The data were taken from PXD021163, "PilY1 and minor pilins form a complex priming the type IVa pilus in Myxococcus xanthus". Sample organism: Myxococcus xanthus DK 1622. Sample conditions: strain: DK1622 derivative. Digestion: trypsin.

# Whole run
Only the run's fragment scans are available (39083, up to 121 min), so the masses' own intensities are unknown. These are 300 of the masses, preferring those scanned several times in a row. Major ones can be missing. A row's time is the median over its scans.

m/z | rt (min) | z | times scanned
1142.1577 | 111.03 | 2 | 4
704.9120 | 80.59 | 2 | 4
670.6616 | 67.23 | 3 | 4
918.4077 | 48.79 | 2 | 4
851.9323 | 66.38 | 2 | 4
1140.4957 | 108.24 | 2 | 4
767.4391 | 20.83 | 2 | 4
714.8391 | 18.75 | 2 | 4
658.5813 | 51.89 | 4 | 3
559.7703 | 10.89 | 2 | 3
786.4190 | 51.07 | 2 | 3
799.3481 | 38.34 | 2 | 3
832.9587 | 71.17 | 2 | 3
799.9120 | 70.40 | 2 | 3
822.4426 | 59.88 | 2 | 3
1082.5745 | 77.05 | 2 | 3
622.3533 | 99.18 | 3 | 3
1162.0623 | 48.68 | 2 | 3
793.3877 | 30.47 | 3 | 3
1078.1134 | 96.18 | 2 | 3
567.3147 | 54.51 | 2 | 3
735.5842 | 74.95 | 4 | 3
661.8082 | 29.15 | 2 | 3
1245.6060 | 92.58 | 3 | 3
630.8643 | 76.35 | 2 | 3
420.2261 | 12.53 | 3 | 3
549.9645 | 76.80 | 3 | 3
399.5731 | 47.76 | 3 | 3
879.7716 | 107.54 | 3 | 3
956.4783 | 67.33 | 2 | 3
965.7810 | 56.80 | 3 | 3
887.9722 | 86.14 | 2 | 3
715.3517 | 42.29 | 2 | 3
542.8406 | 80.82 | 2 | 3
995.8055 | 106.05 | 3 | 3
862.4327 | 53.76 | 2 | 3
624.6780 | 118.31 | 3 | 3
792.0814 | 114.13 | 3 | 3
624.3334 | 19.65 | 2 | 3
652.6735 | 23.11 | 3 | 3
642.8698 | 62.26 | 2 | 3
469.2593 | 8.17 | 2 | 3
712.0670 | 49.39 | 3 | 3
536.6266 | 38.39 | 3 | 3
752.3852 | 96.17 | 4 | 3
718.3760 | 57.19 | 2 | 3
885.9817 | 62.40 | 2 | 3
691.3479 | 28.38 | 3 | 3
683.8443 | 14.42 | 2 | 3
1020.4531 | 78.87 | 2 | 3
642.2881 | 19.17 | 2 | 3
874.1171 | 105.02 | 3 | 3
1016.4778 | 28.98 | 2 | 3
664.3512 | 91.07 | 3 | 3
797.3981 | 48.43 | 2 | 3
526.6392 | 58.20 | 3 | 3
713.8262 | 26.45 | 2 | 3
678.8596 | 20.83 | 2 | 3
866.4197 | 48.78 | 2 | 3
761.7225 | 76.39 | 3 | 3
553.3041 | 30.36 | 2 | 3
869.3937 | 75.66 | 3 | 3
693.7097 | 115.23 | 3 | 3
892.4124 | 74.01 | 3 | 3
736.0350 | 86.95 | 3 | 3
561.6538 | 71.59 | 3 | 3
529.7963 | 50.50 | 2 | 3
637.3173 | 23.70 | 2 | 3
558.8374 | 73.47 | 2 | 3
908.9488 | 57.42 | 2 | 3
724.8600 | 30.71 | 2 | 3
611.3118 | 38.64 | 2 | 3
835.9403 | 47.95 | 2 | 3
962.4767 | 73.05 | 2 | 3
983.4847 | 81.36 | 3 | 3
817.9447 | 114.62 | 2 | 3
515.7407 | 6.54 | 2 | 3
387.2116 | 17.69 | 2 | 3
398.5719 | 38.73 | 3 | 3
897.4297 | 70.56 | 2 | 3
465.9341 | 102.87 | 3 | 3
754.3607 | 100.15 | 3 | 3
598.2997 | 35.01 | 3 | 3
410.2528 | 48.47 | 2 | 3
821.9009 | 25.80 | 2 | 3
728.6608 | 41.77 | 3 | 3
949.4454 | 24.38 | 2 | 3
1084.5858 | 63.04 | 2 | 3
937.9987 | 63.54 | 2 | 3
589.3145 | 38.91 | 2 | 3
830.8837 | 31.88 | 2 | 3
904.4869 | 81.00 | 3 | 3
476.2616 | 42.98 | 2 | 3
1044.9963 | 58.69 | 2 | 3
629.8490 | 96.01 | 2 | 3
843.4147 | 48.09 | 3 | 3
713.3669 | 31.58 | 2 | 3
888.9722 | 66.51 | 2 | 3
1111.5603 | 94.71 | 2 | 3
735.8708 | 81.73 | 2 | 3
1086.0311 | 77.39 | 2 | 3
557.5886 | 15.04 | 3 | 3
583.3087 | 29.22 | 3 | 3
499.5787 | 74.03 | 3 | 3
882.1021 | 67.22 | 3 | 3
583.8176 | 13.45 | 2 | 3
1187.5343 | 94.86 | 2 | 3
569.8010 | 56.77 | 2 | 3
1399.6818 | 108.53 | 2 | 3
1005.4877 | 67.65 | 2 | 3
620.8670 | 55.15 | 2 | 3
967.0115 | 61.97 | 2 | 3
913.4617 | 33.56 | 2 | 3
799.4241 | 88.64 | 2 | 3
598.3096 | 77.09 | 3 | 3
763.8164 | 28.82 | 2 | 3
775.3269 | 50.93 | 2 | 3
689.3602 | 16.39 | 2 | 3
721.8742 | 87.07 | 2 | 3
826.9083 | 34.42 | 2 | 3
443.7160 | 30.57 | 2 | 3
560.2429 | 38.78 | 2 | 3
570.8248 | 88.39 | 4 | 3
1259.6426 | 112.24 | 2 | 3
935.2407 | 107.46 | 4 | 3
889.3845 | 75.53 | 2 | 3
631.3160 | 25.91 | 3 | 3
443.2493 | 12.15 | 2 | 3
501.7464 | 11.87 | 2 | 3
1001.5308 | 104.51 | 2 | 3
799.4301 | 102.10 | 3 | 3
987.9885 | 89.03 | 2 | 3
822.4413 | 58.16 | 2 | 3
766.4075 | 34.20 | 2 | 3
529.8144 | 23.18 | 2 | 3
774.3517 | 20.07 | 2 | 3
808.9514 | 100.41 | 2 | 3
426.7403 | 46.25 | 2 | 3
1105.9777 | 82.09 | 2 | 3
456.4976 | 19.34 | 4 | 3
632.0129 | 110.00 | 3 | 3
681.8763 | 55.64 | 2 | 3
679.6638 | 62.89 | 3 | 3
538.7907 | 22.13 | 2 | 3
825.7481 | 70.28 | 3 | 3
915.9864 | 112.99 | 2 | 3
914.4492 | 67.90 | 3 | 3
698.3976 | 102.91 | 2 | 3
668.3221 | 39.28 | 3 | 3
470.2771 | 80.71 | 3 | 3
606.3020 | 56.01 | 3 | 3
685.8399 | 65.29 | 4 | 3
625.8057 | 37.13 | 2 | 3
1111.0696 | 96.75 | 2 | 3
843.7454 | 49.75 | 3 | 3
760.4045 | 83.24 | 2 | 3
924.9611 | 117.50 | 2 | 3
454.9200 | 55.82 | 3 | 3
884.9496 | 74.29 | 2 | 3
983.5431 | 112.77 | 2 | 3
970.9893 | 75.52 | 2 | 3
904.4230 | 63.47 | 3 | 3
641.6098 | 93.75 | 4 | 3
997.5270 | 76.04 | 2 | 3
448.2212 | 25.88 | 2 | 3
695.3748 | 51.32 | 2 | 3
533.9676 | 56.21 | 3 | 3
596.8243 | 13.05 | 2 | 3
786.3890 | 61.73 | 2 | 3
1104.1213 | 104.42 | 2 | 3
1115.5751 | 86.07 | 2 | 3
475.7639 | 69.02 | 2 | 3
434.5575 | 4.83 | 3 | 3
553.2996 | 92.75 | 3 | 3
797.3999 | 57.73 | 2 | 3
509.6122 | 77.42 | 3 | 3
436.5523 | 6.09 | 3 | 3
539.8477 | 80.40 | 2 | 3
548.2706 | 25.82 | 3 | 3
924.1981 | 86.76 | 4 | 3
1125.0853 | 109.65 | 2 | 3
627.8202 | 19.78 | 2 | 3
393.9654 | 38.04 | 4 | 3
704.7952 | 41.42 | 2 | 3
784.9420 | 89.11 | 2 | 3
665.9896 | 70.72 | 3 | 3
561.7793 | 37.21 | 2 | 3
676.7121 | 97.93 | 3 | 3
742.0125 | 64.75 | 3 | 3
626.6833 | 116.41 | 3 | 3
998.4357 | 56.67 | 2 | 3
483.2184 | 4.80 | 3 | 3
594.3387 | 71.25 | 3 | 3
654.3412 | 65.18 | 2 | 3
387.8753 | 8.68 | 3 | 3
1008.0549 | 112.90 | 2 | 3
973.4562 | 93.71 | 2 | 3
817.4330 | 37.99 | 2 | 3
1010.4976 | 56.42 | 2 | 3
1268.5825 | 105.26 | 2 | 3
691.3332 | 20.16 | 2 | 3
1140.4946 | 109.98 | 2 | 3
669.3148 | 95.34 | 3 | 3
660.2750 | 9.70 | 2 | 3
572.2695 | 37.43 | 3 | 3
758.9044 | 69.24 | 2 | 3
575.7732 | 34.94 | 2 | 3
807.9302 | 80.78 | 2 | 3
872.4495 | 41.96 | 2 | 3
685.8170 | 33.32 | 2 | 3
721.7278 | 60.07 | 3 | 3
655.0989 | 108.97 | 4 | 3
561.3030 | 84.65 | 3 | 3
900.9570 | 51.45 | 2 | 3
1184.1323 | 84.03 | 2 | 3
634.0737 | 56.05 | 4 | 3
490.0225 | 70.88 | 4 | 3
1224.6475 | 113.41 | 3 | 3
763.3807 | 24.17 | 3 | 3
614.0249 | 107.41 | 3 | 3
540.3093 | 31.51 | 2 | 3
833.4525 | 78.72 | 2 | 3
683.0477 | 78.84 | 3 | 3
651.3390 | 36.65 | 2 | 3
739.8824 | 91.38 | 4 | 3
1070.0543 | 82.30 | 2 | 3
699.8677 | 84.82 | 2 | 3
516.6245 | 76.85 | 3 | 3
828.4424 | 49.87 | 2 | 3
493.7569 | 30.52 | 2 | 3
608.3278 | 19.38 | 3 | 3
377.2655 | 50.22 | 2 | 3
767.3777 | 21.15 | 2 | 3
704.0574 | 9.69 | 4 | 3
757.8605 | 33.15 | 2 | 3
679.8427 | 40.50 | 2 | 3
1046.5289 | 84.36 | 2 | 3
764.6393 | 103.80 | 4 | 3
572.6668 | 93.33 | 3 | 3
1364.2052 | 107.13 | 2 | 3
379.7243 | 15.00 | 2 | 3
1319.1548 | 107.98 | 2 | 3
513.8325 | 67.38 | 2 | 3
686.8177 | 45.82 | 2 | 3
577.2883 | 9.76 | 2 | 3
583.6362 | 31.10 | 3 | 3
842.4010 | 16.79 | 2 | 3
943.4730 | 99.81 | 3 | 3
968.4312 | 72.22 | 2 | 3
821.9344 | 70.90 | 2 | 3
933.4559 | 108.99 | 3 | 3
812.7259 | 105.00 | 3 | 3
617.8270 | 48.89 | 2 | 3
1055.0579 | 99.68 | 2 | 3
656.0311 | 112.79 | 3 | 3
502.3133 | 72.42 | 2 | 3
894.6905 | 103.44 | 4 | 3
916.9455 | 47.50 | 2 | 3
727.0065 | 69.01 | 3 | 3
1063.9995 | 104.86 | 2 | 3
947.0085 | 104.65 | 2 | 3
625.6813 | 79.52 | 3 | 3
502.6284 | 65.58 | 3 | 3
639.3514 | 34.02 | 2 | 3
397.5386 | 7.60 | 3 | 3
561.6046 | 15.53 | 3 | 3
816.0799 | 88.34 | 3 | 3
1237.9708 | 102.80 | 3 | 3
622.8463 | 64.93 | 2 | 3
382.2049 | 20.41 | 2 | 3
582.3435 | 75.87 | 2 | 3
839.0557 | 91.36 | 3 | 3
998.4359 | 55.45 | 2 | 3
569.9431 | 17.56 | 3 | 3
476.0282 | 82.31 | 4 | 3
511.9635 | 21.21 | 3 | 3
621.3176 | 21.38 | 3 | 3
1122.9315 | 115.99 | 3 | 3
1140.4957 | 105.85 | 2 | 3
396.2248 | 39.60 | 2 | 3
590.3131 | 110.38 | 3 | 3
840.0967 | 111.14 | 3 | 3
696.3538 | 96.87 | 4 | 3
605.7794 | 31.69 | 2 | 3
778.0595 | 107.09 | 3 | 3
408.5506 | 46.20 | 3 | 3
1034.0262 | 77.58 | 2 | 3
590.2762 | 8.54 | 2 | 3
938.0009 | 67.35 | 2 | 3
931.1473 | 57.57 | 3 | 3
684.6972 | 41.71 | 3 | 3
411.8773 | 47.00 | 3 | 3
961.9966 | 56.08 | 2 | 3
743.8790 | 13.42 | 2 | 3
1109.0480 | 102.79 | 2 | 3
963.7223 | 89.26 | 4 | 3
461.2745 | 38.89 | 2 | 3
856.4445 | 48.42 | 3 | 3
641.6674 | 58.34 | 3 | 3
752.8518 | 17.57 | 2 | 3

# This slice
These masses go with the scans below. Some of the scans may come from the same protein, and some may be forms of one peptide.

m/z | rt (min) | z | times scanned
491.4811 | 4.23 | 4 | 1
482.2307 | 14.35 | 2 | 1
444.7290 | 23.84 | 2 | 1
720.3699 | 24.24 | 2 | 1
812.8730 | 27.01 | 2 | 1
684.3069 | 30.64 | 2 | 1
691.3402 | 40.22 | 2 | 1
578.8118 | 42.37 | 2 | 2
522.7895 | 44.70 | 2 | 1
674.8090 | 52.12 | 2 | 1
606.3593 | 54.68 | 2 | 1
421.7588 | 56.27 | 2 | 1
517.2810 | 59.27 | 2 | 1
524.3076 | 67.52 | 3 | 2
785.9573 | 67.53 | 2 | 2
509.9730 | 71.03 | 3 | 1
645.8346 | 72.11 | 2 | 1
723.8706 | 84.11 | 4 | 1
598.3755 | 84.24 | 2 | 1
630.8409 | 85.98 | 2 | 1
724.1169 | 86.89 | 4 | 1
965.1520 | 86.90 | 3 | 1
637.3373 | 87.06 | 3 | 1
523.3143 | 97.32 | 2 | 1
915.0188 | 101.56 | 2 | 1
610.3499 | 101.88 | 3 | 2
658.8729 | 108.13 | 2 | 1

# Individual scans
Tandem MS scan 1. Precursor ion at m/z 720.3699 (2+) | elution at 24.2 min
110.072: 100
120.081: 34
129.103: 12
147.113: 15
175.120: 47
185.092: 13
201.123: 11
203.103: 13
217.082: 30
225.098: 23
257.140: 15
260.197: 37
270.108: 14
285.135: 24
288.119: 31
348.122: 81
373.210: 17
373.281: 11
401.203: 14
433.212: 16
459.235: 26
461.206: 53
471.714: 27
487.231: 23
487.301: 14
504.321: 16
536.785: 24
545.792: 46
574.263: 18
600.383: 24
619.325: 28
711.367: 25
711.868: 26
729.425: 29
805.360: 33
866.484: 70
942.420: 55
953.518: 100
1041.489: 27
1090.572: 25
Assignment: TTFHSHEIQALR
Assignment confidence: 0.90
Also possible: none
Source protein: Phosphomannomutase/phosphoglucomutase (algC, Q1CYA1)
Identified fragments: 175.120: y1; 487.301: y4; 600.383: y5; 729.425: y6; 866.484: y7; 953.518: y8; 1090.572: y9; 545.792: y9^2+; 619.325: y10^2+; 203.103: b2; 487.231: b4; 574.263: b5; 536.785: y9-H2O^2+; 185.092: b2-H2O; 459.235: a4; 711.367: p-H2O^2+; 225.098: HS internal; 257.140: FH-CO internal; 285.135: FH internal; 110.072: imm H; 120.081: imm F; 711.868: p-H2O^2+ M+1
Likely interfering peptide: ATDIVHNC[Carbamidomethyl]GLGER, charge 2, m/z 721.35; its peaks: 288.119: b3; 401.203: b4; 805.360: y7; 942.420: y8; 1041.489: y9

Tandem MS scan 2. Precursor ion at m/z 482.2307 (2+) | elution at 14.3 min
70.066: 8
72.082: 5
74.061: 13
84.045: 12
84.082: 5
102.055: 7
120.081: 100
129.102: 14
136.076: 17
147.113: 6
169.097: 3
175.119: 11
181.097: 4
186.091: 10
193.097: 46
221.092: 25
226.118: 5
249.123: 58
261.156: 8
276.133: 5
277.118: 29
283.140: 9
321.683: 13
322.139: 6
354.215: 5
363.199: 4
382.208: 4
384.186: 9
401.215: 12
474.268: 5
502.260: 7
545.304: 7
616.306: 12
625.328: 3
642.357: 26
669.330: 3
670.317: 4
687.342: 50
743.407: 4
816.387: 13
Assignment: FEANTPER
Assignment confidence: 0.99
Also possible: none
Source protein: Phosphomannomutase/phosphoglucomutase (algC, Q1CYA1)
Identified fragments: 175.119: y1; 401.215: y3; 502.260: y4; 616.306: y5; 687.342: y6; 816.387: y7; 277.118: b2; 384.186: y3-NH3; 669.330: y6-H2O; 670.317: y6-NH3; 249.123: a2; 70.066: imm P; 74.061: imm T; 84.045: imm E-H2O; 102.055: imm E; 120.081: imm F
Likely interfering peptide: GYTPANVNK, charge 2, m/z 482.25; its peaks: 147.113: y1; 221.092: b2; 261.156: y2; 322.139: b3; 474.268: y4; 545.304: y5; 642.357: y6; 743.407: y7

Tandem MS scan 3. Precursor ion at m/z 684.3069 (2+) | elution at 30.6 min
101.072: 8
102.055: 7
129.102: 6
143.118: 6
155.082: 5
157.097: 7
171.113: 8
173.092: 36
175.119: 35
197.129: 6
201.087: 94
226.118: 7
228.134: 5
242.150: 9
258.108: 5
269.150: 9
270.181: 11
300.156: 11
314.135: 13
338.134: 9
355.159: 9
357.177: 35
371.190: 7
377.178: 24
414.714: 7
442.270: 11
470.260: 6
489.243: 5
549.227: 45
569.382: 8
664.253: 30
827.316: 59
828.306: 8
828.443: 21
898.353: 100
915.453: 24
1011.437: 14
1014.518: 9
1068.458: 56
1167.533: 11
Assignment: AEVGIAYDGDSDR
Assignment confidence: 0.99
Also possible: none
Source protein: Phosphomannomutase/phosphoglucomutase (algC, Q1CYA1)
Identified fragments: 175.119: y1; 377.178: y3; 549.227: y5; 664.253: y6; 827.316: y7; 898.353: y8; 1011.437: y9; 1068.458: y10; 1167.533: y11; 201.087: b2; 300.156: b3; 357.177: b4; 470.260: b5; 173.092: a2; 129.102: VG-CO internal; 143.118: GI-CO internal; 157.097: VG internal; 171.113: GI internal; 242.150: GIA internal; 270.181: VGI internal; 102.055: imm E

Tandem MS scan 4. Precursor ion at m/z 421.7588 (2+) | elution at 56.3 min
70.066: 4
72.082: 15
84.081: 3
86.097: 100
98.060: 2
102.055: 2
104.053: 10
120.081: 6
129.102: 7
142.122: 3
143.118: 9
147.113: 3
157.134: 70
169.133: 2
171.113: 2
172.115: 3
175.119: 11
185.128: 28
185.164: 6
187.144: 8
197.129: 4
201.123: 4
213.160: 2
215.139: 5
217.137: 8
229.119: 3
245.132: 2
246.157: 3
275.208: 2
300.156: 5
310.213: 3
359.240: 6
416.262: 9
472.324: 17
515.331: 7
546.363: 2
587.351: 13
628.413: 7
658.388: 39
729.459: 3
Assignment: ALADLLAR
Assignment confidence: 0.99
Also possible: none
Source protein: ATP-dependent 6-phosphofructokinase (pfkA, Q1D577)
Identified fragments: 175.119: y1; 246.157: y2; 359.240: y3; 472.324: y4; 587.351: y5; 658.388: y6; 185.128: b2; 157.134: a2; 201.123: DL-CO internal; 229.119: DL internal; 300.156: LAD internal; 86.097: imm L/I
Likely interfering peptide: LTLVGALR, charge 2, m/z 421.78; its peaks: 215.139: b2; 416.262: y4; 515.331: y5; 628.413: y6; 729.459: y7

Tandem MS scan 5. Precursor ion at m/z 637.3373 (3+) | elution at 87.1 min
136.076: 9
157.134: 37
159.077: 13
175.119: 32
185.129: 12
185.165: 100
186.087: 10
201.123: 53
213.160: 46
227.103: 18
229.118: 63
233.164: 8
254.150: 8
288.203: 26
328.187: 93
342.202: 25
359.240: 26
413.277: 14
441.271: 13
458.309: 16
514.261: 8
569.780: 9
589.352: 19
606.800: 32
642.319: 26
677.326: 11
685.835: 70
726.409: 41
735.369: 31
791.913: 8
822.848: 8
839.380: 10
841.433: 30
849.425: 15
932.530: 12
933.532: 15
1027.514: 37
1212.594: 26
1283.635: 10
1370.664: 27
Assignment: VLDLVSAGQWDHMVALR
Assignment confidence: 0.99
Also possible: none
Source protein: ATP-dependent 6-phosphofructokinase (pfkA, Q1D577)
Identified fragments: 175.119: y1; 288.203: y2; 359.240: y3; 458.309: y4; 589.352: y5; 726.409: y6; 841.433: y7; 1027.514: y8; 514.261: y8^2+; 1212.594: y10; 606.800: y10^2+; 1283.635: y11; 642.319: y11^2+; 1370.664: y12; 685.835: y12^2+; 735.369: y13^2+; 791.913: y14^2+; 849.425: y15^2+; 213.160: b2; 328.187: b3; 441.271: b4; 569.780: y9-NH3^2+; 677.326: y12-NH3^2+; 185.165: a2; 413.277: a4; 157.134: AL-CO internal; 159.077: SA internal; 185.129: AL internal; 186.087: GQ internal; 201.123: LD-CO internal; 229.118: LD internal; 342.202: LDL internal

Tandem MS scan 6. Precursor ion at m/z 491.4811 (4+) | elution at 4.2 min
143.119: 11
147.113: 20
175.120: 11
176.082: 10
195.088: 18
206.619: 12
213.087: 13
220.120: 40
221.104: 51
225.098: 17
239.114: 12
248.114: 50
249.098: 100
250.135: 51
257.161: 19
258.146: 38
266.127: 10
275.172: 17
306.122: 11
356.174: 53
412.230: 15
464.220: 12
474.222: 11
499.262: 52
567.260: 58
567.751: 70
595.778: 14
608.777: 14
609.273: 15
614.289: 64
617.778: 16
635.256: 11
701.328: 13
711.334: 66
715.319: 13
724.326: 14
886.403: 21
Assignment: QHGQSNVREDTPDSHQK
Assignment confidence: 0.99
Also possible: none
Source protein: Phospho-N-acetylmuramoyl-pentapeptide-transferase (mraY, Q1D0S7)
Identified fragments: 147.113: y1; 275.172: y2; 412.230: y3; 206.619: y3^2+; 499.262: y4; 250.135: y4^2+; 614.289: y5; 711.334: y6; 356.174: y6^2+; 266.127: b2; 257.161: y2-H2O; 258.146: y2-NH3; 248.114: b2-H2O; 249.098: b2-NH3; 306.122: b3-NH3; 635.256: b6-NH3; 567.260: b10-H2O^2+; 567.751: b10-NH3^2+; 617.778: b11-H2O^2+; 195.088: HG internal; 213.087: PD internal; 225.098: SH internal

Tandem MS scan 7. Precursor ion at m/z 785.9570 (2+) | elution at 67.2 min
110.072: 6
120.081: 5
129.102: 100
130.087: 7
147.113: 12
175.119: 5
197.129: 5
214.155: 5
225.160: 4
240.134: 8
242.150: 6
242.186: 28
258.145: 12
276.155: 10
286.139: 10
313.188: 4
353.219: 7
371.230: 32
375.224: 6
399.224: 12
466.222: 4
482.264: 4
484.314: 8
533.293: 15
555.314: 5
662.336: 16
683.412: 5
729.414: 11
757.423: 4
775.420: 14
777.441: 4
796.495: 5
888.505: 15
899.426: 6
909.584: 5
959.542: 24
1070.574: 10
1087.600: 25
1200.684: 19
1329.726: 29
Assignment: LKEIQALIEGTVEK
Assignment confidence: 0.99
Also possible: none
Source protein: Phosphomannomutase/phosphoglucomutase (algC, Q1CYA1)
Identified fragments: 147.113: y1; 276.155: y2; 375.224: y3; 533.293: y5; 662.336: y6; 775.420: y7; 888.505: y8; 959.542: y9; 1087.600: y10; 1200.684: y11; 1329.726: y12; 729.414: y13^2+; 242.186: b2; 371.230: b3; 484.314: b4; 683.412: b6; 796.495: b7; 909.584: b8; 129.102: y1-H2O; 130.087: y1-NH3; 258.145: y2-H2O; 1070.574: y10-NH3; 225.160: b2-NH3; 353.219: b3-H2O; 777.441: p-NH3^2+; 214.155: IQ-CO internal; 242.150: IQ internal; 313.188: IQA internal

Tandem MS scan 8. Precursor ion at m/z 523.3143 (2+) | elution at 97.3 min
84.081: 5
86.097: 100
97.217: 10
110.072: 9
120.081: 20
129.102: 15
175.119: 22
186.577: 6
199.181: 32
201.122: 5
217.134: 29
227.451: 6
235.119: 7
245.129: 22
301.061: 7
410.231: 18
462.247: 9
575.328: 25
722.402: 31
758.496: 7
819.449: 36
Assignment: LLPFLTWR
Assignment confidence: 0.99
Also possible: none
Source protein: PBS lyase HEAT-like repeat/cyclic nucleotide-binding domain protein (MXAN_2468, Q1D9I5)
Identified fragments: 175.119: y1; 462.247: y3; 575.328: y4; 722.402: y5; 819.449: y6; 410.231: y6^2+; 199.181: a2; 217.134: PF-CO internal; 245.129: PF internal; 86.097: imm L/I; 120.081: imm F

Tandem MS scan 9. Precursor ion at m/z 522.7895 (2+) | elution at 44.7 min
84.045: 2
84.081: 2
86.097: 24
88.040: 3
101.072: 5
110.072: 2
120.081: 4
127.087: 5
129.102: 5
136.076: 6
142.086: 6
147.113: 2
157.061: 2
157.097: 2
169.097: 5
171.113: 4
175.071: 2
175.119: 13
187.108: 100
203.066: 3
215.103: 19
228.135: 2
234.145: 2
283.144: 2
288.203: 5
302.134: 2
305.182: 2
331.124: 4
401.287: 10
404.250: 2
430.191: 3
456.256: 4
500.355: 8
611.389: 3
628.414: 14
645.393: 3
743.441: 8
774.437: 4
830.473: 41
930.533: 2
Assignment: DVSDQVLLR
Assignment confidence: 0.99
Also possible: none
Source protein: ATP-dependent 6-phosphofructokinase (pfkA, Q1D577)
Identified fragments: 175.119: y1; 288.203: y2; 401.287: y3; 500.355: y4; 628.414: y5; 743.441: y6; 830.473: y7; 215.103: b2; 302.134: b3; 611.389: y5-NH3; 88.040: a1; 187.108: a2; 175.071: SD-CO internal; 203.066: SD internal; 228.135: QV internal; 331.124: SDQ internal; 430.191: VSDQ internal; 84.045: imm Q-NH3; 86.097: imm L/I; 101.072: imm Q

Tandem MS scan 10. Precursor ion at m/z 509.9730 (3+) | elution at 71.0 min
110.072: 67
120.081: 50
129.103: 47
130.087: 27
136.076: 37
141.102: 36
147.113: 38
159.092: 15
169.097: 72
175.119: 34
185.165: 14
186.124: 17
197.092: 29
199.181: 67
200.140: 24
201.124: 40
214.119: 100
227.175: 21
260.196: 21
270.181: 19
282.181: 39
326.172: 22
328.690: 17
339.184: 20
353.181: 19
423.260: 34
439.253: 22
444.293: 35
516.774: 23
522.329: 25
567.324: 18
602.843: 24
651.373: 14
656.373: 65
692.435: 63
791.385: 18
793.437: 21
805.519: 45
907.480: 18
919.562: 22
Assignment: LLPALLNHPDVGLR
Assignment confidence: 0.99
Also possible: none
Source protein: PBS lyase HEAT-like repeat/cyclic nucleotide-binding domain protein (MXAN_2468, Q1D9I5)
Identified fragments: 175.119: y1; 444.293: y4; 656.373: y6; 328.690: y6^2+; 793.437: y7; 907.480: y8; 567.324: y10^2+; 602.843: y11^2+; 651.373: y12^2+; 227.175: b2; 199.181: a2; 270.181: VGL internal; 282.181: LPA internal; 110.072: imm H
Likely interfering peptide: VNLGLVYLK, charge 2, m/z 509.82; its peaks: 147.113: y1; 214.119: b2; 260.196: y2; 423.260: y3; 522.329: y4; 692.435: y6; 805.519: y7; 919.562: y8

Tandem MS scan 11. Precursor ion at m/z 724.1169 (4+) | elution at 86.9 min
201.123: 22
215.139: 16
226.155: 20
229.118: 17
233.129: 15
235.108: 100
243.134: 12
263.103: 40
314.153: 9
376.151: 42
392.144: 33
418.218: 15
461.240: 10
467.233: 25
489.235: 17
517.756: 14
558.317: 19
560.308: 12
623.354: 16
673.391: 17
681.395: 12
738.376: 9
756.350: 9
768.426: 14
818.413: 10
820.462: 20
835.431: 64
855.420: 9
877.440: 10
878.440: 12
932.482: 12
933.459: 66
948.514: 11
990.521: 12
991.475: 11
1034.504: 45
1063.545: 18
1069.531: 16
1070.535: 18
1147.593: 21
Assignment: DFEVSPKPGTVTPYDIITPYN[Deamidated]HFVR
Assignment confidence: 0.85
Also possible: none
Source protein: Phosphomannomutase/phosphoglucomutase (algC, Q1CYA1)
Identified fragments: 558.317: y4; 933.459: y7; 467.233: y7^2+; 1034.504: y8; 517.756: y8^2+; 1147.593: y9; 818.413: y13^2+; 263.103: b2; 392.144: b3; 235.108: a2; 201.123: TV internal; 215.139: IT internal; 226.155: PK internal; 229.118: EV internal; 376.151: PYD internal; 461.240: VTPY internal; 489.235: PYDI internal

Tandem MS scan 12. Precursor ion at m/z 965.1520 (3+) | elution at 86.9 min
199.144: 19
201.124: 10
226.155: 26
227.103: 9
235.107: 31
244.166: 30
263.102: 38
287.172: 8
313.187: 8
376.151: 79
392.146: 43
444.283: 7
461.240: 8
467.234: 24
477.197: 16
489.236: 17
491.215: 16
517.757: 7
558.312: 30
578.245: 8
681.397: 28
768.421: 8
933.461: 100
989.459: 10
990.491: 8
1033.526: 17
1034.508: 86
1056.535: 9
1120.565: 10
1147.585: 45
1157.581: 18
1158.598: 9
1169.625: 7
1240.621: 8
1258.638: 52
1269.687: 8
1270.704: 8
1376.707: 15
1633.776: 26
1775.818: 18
The same neutral mass as scan 11, in a different charge state and at about the same time. Shared peaks include that scan's b2, b3, y4, y7, y7^2+, y8, y8^2+ and y9.
Assignment: DFEVSPKPGTVTPYDIITPYN[Deamidated]HFVR
Assignment confidence: 0.85
Also possible: none
Source protein: Phosphomannomutase/phosphoglucomutase (algC, Q1CYA1)
Identified fragments: 558.312: y4; 933.461: y7; 467.234: y7^2+; 1034.508: y8; 517.757: y8^2+; 1147.585: y9; 1158.598: y20^2+; 263.102: b2; 392.146: b3; 491.215: b4; 578.245: b5; 1157.581: b11; 1258.638: b12; 1633.776: b15; 1240.621: b12-H2O; 235.107: a2; 201.124: TV internal; 226.155: PK internal; 313.187: SPK internal; 376.151: PYD internal; 461.240: VTPY internal; 477.197: TPYD internal; 489.236: PYDI internal

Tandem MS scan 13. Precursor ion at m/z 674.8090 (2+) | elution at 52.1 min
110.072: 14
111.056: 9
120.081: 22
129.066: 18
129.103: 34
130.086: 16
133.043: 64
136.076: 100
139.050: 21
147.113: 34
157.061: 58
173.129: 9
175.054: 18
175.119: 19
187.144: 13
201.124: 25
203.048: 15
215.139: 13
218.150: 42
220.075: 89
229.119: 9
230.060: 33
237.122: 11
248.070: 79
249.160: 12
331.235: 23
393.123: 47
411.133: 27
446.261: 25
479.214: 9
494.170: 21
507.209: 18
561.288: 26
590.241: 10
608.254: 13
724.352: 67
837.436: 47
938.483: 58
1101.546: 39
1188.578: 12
Assignment: C[Carbamidomethyl]SYTLYDDIAK
Assignment confidence: 0.99
Also possible: none
Source protein: Phosphomannomutase/phosphoglucomutase (algC, Q1CYA1)
Identified fragments: 147.113: y1; 218.150: y2; 331.235: y3; 446.261: y4; 561.288: y5; 724.352: y6; 837.436: y7; 938.483: y8; 1101.546: y9; 1188.578: y10; 248.070: b2; 411.133: b3; 129.103: y1-H2O; 130.086: y1-NH3; 201.124: y2-NH3; 230.060: b2-H2O; 393.123: b3-H2O; 494.170: b4-H2O; 133.043: a1; 220.075: a2; 187.144: TL-CO internal; 215.139: TL internal; 229.119: DI internal; 507.209: LYDD internal; 136.076: imm Y

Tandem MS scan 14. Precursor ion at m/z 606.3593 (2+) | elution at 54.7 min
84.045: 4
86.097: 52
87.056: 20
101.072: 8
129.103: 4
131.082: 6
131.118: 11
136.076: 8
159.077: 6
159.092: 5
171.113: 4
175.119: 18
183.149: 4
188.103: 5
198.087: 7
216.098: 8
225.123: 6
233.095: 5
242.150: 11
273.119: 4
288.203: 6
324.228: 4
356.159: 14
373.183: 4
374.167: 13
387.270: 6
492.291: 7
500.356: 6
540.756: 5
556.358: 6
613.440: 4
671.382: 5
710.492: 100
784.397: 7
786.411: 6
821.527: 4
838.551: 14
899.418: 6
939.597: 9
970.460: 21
Assignment: ASNTQPILVLR
Assignment confidence: 0.99
Also possible: none
Source protein: Phosphomannomutase/phosphoglucomutase (algC, Q1CYA1)
Identified fragments: 175.119: y1; 288.203: y2; 387.270: y3; 500.356: y4; 613.440: y5; 710.492: y6; 838.551: y7; 939.597: y8; 159.077: b2; 273.119: b3; 374.167: b4; 821.527: y7-NH3; 356.159: b4-H2O; 131.082: a2; 188.103: NT-CO internal; 198.087: NT-H2O internal; 216.098: NT internal; 324.228: PIL internal; 84.045: imm Q-NH3; 86.097: imm L/I; 87.056: imm N; 101.072: imm Q

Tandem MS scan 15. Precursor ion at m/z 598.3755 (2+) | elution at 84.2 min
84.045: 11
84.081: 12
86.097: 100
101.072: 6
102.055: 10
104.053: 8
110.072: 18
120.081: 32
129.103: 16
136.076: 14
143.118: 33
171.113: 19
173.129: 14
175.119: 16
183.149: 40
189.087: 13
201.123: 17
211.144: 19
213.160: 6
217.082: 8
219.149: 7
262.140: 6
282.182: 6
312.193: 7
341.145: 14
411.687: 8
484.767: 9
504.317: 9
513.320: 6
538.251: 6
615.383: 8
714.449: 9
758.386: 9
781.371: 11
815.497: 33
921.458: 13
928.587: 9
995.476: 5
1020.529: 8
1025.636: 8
Assignment: GIPLTVEVLVR
Assignment confidence: 0.99
Also possible: none
Source protein: TIGR02270 family protein (MXAN_0043, Q1DG97)
Identified fragments: 175.119: y1; 615.383: y5; 714.449: y6; 815.497: y7; 928.587: y8; 1025.636: y9; 513.320: y9^2+; 171.113: b2; 504.317: y9-H2O^2+; 143.118: a2; 173.129: TV-CO internal; 183.149: IP-CO internal; 201.123: TV internal; 211.144: IP internal; 213.160: VL internal; 312.193: PLT internal; 84.045: imm E-H2O; 86.097: imm L/I; 102.055: imm E

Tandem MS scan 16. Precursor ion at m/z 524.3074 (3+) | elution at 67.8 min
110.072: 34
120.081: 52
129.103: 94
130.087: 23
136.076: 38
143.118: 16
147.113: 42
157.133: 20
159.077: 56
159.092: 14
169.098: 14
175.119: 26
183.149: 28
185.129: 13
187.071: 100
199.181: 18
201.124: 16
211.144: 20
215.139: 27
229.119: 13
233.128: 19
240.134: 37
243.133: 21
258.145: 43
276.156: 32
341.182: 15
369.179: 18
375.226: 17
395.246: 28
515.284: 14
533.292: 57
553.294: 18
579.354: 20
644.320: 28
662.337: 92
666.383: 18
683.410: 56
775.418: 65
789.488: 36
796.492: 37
The same neutral mass as scan 7, at another charge. Shared peaks include that scan's b6, b7, y1, y2, y3, y5, y6 and y7.
Assignment: LKEIQALIEGTVEK
Assignment confidence: 0.99
Also possible: none
Source protein: Phosphomannomutase/phosphoglucomutase (algC, Q1CYA1)
Identified fragments: 147.113: y1; 276.156: y2; 375.226: y3; 533.292: y5; 662.337: y6; 775.418: y7; 683.410: b6; 796.492: b7; 129.103: y1-H2O; 130.087: y1-NH3; 258.145: y2-H2O; 515.284: y5-H2O; 644.320: y6-H2O; 666.383: b6-NH3

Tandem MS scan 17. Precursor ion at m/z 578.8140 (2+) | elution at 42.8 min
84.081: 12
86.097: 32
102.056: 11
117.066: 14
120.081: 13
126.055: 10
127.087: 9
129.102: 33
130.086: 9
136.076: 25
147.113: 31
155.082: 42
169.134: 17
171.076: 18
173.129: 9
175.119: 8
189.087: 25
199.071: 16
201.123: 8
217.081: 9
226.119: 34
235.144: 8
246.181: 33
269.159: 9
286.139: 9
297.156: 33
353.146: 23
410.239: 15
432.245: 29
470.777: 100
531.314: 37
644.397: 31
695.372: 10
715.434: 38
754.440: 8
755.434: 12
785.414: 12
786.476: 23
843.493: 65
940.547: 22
Assignment: ESPGAAIVGEVK
Assignment confidence: 0.99
Also possible: none
Source protein: Phosphomannomutase/phosphoglucomutase (algC, Q1CYA1)
Identified fragments: 147.113: y1; 246.181: y2; 432.245: y4; 531.314: y5; 644.397: y6; 715.434: y7; 786.476: y8; 843.493: y9; 940.547: y10; 470.777: y10^2+; 217.081: b2; 129.102: y1-H2O; 130.086: y1-NH3; 199.071: b2-H2O; 353.146: b4-H2O; 102.056: a1; 189.087: a2; 286.139: a3; 127.087: PG-CO internal; 155.082: PG internal; 226.119: PGA internal; 297.156: PGAA internal; 410.239: PGAAI internal; 84.081: imm K-NH3; 86.097: imm L/I

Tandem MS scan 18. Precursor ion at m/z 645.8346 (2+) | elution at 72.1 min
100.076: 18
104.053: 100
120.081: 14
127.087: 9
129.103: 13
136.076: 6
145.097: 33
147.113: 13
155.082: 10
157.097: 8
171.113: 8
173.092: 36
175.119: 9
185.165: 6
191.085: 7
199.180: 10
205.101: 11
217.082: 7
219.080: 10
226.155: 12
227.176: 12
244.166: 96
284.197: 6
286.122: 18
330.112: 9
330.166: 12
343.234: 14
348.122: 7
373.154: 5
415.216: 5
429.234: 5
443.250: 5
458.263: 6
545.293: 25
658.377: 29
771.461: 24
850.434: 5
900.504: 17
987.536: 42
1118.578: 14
Assignment: ATMSELLSDVPK
Assignment confidence: 0.99
Also possible: none
Source protein: Phosphomannomutase/phosphoglucomutase (algC, Q1CYA1)
Identified fragments: 147.113: y1; 244.166: y2; 343.234: y3; 458.263: y4; 545.293: y5; 658.377: y6; 771.461: y7; 900.504: y8; 987.536: y9; 1118.578: y10; 173.092: b2; 129.103: y1-H2O; 226.155: y2-H2O; 155.082: b2-H2O; 286.122: b3-H2O; 373.154: b4-H2O; 145.097: a2; 191.085: MS-CO internal; 199.180: LL-CO internal; 217.082: SE internal; 219.080: MS internal; 227.176: LL internal; 330.112: MSE-H2O internal; 330.166: SEL internal; 348.122: MSE internal; 415.216: LSDV internal; 429.234: LLSD internal; 443.250: SELL internal; 104.053: imm M

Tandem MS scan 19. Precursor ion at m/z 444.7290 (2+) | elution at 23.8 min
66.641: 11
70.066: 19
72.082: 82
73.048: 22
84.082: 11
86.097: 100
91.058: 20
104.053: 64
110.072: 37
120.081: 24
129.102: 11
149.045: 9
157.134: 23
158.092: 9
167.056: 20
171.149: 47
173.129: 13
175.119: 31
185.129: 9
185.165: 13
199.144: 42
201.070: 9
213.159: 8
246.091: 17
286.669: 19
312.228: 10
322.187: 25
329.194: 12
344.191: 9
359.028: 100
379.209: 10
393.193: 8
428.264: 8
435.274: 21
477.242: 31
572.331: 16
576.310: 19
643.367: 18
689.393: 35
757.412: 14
Assignment: MNAHIFR
Assignment confidence: 0.99
Also possible: none
Source protein: Phosphomannomutase/phosphoglucomutase (algC, Q1CYA1)
Identified fragments: 175.119: y1; 322.187: y2; 435.274: y3; 572.331: y4; 286.669: y4^2+; 643.367: y5; 757.412: y6; 379.209: y6^2+; 246.091: b2; 158.092: y1-NH3; 86.097: imm L/I; 104.053: imm M; 110.072: imm H; 120.081: imm F
Likely interfering peptide: VVLVTGGSR, charge 2, m/z 444.27; its peaks: 199.144: b2; 312.228: b3; 477.242: y5; 576.310: y6; 689.393: y7

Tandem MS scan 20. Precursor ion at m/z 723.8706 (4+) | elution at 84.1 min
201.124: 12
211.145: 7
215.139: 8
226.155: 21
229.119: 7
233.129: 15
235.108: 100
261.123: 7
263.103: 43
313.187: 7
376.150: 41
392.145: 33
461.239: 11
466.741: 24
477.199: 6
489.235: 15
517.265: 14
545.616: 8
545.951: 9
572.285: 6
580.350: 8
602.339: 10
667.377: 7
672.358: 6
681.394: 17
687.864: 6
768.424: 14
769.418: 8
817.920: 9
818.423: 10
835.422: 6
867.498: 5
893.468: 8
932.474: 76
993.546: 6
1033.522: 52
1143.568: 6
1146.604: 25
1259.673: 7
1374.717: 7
Against scan 12, the neutral mass is about 0.98 Da lighter. The peaks in common include scan 12's b2 and b3. Shifted by that mass, divided by the ion's charge: scan 12's y7 to 932.474, y7^2+ to 466.741, y8 to 1033.522, y8^2+ to 517.265, y9 to 1146.604.
Assignment: DFEVSPKPGTVTPYDIITPYNHFVR
Assignment confidence: 0.90
Also possible: none
Source protein: Phosphomannomutase/phosphoglucomutase (algC, Q1CYA1)
Identified fragments: 672.358: y5; 835.422: y6; 932.474: y7; 466.741: y7^2+; 1033.522: y8; 517.265: y8^2+; 1146.604: y9; 1374.717: y11; 687.864: y11^2+; 817.920: y13^2+; 545.616: y13^3+; 263.103: b2; 392.145: b3; 235.108: a2; 201.124: TV internal; 215.139: IT internal; 226.155: PK internal; 229.119: EV internal; 233.129: PY-CO internal; 261.123: PY internal; 313.187: SPK internal; 376.150: PYD internal; 461.239: VTPY internal; 477.199: TPYD internal; 489.235: PYDI internal; 580.350: PKPGTV internal; 545.951: y13^3+ M+1; 818.423: y13^2+ M+1

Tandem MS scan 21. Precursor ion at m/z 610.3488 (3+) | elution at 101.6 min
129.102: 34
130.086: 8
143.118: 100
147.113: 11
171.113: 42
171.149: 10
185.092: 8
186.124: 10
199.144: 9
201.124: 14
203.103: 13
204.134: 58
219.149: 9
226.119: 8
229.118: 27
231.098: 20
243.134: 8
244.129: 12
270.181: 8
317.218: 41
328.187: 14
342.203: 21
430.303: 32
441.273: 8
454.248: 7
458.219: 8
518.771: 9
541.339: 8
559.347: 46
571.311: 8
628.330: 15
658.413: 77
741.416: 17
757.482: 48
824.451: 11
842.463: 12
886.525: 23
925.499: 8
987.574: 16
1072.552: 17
Assignment: GLVDKDLTTEVVELLGK
Assignment confidence: 0.99
Also possible: none
Source protein: Phosphomannomutase/phosphoglucomutase (algC, Q1CYA1)
Identified fragments: 147.113: y1; 204.134: y2; 317.218: y3; 430.303: y4; 559.347: y5; 658.413: y6; 757.482: y7; 886.525: y8; 987.574: y9; 171.113: b2; 270.181: b3; 628.330: b6; 741.416: b7; 842.463: b8; 1072.552: b10; 129.102: y1-H2O; 130.086: y1-NH3; 186.124: y2-H2O; 541.339: y5-H2O; 824.451: b8-H2O; 925.499: b9-H2O; 143.118: a2; 171.149: VV-CO internal; 185.092: TT-H2O internal; 199.144: VV internal; 201.124: DL-CO internal; 203.103: TT internal; 229.118: DL internal; 231.098: TE internal; 243.134: EL internal; 244.129: DK internal; 328.187: LVD internal; 342.203: VEL internal; 441.273: VVEL internal

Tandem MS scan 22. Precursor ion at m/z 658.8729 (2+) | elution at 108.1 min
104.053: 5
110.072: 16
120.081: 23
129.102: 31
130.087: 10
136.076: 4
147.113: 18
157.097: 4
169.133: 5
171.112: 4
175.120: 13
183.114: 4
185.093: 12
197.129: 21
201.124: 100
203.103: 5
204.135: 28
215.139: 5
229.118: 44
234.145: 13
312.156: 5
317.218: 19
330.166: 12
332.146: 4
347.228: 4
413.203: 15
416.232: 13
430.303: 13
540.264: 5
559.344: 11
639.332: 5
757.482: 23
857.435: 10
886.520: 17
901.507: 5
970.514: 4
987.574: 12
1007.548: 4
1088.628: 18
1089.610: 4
Compared with scan 21, the neutral mass is about 512.29 Da lighter. The peaks in common include that scan's y1, y2, y3, y4, y5, y7, y8 and y9. Moved by the same mass: scan 21's b7 to 229.118 (b2 here), b8 to 330.166 (b3 here).
Assignment: DLTTEVVELLGK
Assignment confidence: 0.90
Also possible: none
Source protein: Phosphomannomutase/phosphoglucomutase (algC, Q1CYA1)
Identified fragments: 147.113: y1; 204.135: y2; 317.218: y3; 430.303: y4; 559.344: y5; 757.482: y7; 886.520: y8; 987.574: y9; 1088.628: y10; 229.118: b2; 330.166: b3; 129.102: y1-H2O; 130.087: y1-NH3; 312.156: b3-H2O; 413.203: b4-H2O; 201.124: a2; 171.112: LG internal; 185.093: TT-H2O internal; 197.129: LT-H2O internal; 203.103: TT internal; 215.139: LT internal; 332.146: TTE internal

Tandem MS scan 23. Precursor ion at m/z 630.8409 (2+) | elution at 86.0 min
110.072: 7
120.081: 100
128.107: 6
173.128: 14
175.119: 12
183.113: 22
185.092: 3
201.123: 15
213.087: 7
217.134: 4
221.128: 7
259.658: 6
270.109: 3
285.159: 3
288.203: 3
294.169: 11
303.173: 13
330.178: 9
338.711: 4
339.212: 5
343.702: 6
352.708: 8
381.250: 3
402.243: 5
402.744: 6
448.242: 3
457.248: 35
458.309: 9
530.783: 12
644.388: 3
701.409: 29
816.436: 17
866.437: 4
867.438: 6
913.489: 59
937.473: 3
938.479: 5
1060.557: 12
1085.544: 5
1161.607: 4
Assignment: VTFPDGWGLIR
Assignment confidence: 0.99
Also possible: none
Source protein: Phosphomannomutase/phosphoglucomutase (algC, Q1CYA1)
Identified fragments: 175.119: y1; 288.203: y2; 458.309: y4; 644.388: y5; 701.409: y6; 816.436: y7; 913.489: y8; 457.248: y8^2+; 1060.557: y9; 530.783: y9^2+; 1161.607: y10; 201.123: b2; 448.242: y8-H2O^2+; 183.113: b2-H2O; 330.178: b3-H2O; 173.128: a2; 185.092: PD-CO internal; 213.087: PD internal; 270.109: PDG internal; 120.081: imm F

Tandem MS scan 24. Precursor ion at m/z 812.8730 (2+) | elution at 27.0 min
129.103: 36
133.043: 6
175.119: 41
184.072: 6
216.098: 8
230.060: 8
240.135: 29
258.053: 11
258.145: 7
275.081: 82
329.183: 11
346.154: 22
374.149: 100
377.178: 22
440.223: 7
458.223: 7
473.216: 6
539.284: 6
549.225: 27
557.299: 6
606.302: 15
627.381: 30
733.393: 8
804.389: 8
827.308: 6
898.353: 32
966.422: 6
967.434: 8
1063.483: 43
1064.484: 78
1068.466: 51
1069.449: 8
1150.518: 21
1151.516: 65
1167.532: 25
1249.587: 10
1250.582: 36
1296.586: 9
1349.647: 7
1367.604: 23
Against scan 3, this peptide measures about 257.13 Da heavier. Shared peaks include scan 3's y1, y3, y5, y7, y8, y10 and y11. Shifted by that mass: scan 3's b2 to 458.223 (b4 here), b3 to 557.299 (b5 here).
Assignment: EKAEVGIAYDGDSDR
Assignment confidence: 0.99
Also possible: none
Source protein: Phosphomannomutase/phosphoglucomutase (algC, Q1CYA1)
Identified fragments: 175.119: y1; 377.178: y3; 549.225: y5; 827.308: y7; 898.353: y8; 1068.466: y10; 1167.532: y11; 1296.586: y12; 1367.604: y13; 258.145: b2; 329.183: b3; 458.223: b4; 557.299: b5; 1150.518: y11-NH3; 240.135: b2-H2O; 440.223: b4-H2O; 539.284: b5-H2O

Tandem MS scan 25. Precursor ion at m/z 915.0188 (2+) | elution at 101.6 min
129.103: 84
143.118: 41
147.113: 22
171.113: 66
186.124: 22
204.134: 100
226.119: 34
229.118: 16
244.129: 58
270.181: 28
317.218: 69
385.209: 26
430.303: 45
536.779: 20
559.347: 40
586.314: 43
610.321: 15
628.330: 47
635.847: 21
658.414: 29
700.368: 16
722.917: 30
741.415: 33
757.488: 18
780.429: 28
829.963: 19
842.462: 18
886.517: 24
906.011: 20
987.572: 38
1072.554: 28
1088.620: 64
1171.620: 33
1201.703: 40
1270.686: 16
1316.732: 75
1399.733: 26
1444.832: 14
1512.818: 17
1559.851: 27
The same neutral mass as scan 21, in a different charge state and at about the same time. The peaks in common include that scan's y2, y3, y4, y5, y6, y7, y8 and y9.
Assignment: GLVDKDLTTEVVELLGK
Assignment confidence: 0.99
Also possible: none
Source protein: Phosphomannomutase/phosphoglucomutase (algC, Q1CYA1)
Identified fragments: 147.113: y1; 204.134: y2; 317.218: y3; 430.303: y4; 559.347: y5; 658.414: y6; 757.488: y7; 886.517: y8; 987.572: y9; 1088.620: y10; 1201.703: y11; 1316.732: y12; 1444.832: y13; 722.917: y13^2+; 1559.851: y14; 780.429: y14^2+; 829.963: y15^2+; 171.113: b2; 270.181: b3; 385.209: b4; 628.330: b6; 741.415: b7; 842.462: b8; 1072.554: b10; 536.779: b10^2+; 1171.620: b11; 586.314: b11^2+; 1270.686: b12; 635.847: b12^2+; 1399.733: b13; 700.368: b13^2+; 1512.818: b14; 129.103: y1-H2O; 186.124: y2-H2O; 610.321: b6-H2O; 143.118: a2; 906.011: p-H2O^2+; 229.118: DL internal; 244.129: DK internal

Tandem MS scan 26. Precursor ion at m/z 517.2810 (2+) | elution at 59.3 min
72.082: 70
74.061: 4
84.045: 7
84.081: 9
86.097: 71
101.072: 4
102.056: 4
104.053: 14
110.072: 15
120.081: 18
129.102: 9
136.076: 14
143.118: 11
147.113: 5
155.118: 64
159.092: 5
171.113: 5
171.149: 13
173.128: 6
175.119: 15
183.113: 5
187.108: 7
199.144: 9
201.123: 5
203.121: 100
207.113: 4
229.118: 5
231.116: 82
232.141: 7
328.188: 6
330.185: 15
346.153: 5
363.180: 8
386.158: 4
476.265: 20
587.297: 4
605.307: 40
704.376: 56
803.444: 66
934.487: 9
Assignment: VMVVEIMGR
Assignment confidence: 0.99
Also possible: none
Source protein: ATP-dependent 6-phosphofructokinase (pfkA, Q1D577)
Identified fragments: 175.119: y1; 232.141: y2; 363.180: y3; 476.265: y4; 605.307: y5; 704.376: y6; 803.444: y7; 934.487: y8; 231.116: b2; 330.185: b3; 346.153: y3-NH3; 587.297: y5-H2O; 203.121: a2; 171.149: VV-CO internal; 199.144: VV internal; 201.123: VE-CO internal; 229.118: VE internal; 328.188: VVE internal; 72.082: imm V; 84.045: imm E-H2O; 86.097: imm L/I; 102.056: imm E; 104.053: imm M

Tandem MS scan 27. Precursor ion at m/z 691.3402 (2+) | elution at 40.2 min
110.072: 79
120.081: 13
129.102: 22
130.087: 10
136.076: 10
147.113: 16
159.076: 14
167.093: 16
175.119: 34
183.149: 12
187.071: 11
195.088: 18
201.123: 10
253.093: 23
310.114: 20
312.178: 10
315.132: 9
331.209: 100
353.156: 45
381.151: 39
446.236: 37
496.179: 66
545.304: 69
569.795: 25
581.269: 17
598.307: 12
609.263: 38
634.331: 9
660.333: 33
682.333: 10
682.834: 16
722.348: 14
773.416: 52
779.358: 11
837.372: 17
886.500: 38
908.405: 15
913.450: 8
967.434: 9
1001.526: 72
Assignment: DAGHDIIDVDGVR
Assignment confidence: 0.99
Also possible: none
Source protein: Phosphomannomutase/phosphoglucomutase (algC, Q1CYA1)
Identified fragments: 175.119: y1; 331.209: y3; 446.236: y4; 545.304: y5; 660.333: y6; 773.416: y7; 886.500: y8; 1001.526: y9; 569.795: y10^2+; 598.307: y11^2+; 187.071: b2; 381.151: b4; 496.179: b5; 609.263: b6; 722.348: b7; 837.372: b8; 159.076: a2; 353.156: a4; 581.269: a6; 682.333: p-H2O^2+; 167.093: GH-CO internal; 195.088: GH internal; 253.093: HD internal; 310.114: GHD internal; 110.072: imm H; 682.834: p-H2O^2+ M+1

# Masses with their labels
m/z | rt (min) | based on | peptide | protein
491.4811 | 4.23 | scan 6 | QHGQSNVREDTPDSHQK | mraY
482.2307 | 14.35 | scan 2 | FEANTPER | algC
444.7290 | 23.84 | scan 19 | MNAHIFR | algC
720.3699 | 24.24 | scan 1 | TTFHSHEIQALR | algC
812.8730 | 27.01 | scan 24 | EKAEVGIAYDGDSDR | algC
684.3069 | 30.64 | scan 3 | AEVGIAYDGDSDR | algC
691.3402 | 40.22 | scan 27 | DAGHDIIDVDGVR | algC
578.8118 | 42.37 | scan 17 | ESPGAAIVGEVK | algC
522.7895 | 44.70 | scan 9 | DVSDQVLLR | pfkA
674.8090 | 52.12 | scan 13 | C[Carbamidomethyl]SYTLYDDIAK | algC
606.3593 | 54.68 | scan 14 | ASNTQPILVLR | algC
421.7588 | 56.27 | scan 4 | ALADLLAR | pfkA
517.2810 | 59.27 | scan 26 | VMVVEIMGR | pfkA
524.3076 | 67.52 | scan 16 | LKEIQALIEGTVEK | algC
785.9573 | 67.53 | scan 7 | LKEIQALIEGTVEK | algC
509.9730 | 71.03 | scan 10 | LLPALLNHPDVGLR | PBS lyase HEAT-like repeat/cyclic nucleotide-binding domain protein (Q1D9I5)
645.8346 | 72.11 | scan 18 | ATMSELLSDVPK | algC
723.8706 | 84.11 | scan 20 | DFEVSPKPGTVTPYDIITPYNHFVR | algC
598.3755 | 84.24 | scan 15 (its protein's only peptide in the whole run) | GIPLTVEVLVR | TIGR02270 family protein (Q1DG97) (rests on one peptide)
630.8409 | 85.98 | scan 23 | VTFPDGWGLIR | algC
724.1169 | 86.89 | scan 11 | DFEVSPKPGTVTPYDIITPYN[Deamidated]HFVR | algC
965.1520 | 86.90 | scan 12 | DFEVSPKPGTVTPYDIITPYN[Deamidated]HFVR | algC
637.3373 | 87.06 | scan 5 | VLDLVSAGQWDHMVALR | pfkA
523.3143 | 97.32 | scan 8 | LLPFLTWR | PBS lyase HEAT-like repeat/cyclic nucleotide-binding domain protein (Q1D9I5)
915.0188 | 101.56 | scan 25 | GLVDKDLTTEVVELLGK | algC
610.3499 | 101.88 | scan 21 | GLVDKDLTTEVVELLGK | algC
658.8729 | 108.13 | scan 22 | DLTTEVVELLGK | algC

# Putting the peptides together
- Scans 1, 2, 3, 7, 11, 12, 13, 14, 16, 17, 18, 19, 20, 21, 22, 23, 24, 25 and 27: 15 peptides of Phosphomannomutase/phosphoglucomutase (algC, Q1CYA1). These scans cover residues 1-7, 13-29, 116-127, 134-158, 228-242, 269-291, 353-364 and 393-449 of its 456 residues.
- Scans 4, 5, 9 and 26: 4 peptides of ATP-dependent 6-phosphofructokinase (pfkA, Q1D577). These scans cover residues 92-100, 175-183, 266-273 and 308-324 of its 361 residues.
- Scans 8 and 10: 2 peptides of PBS lyase HEAT-like repeat/cyclic nucleotide-binding domain protein (MXAN_2468, Q1D9I5). These scans cover residues 512-525 and 610-617 of its 1034 residues.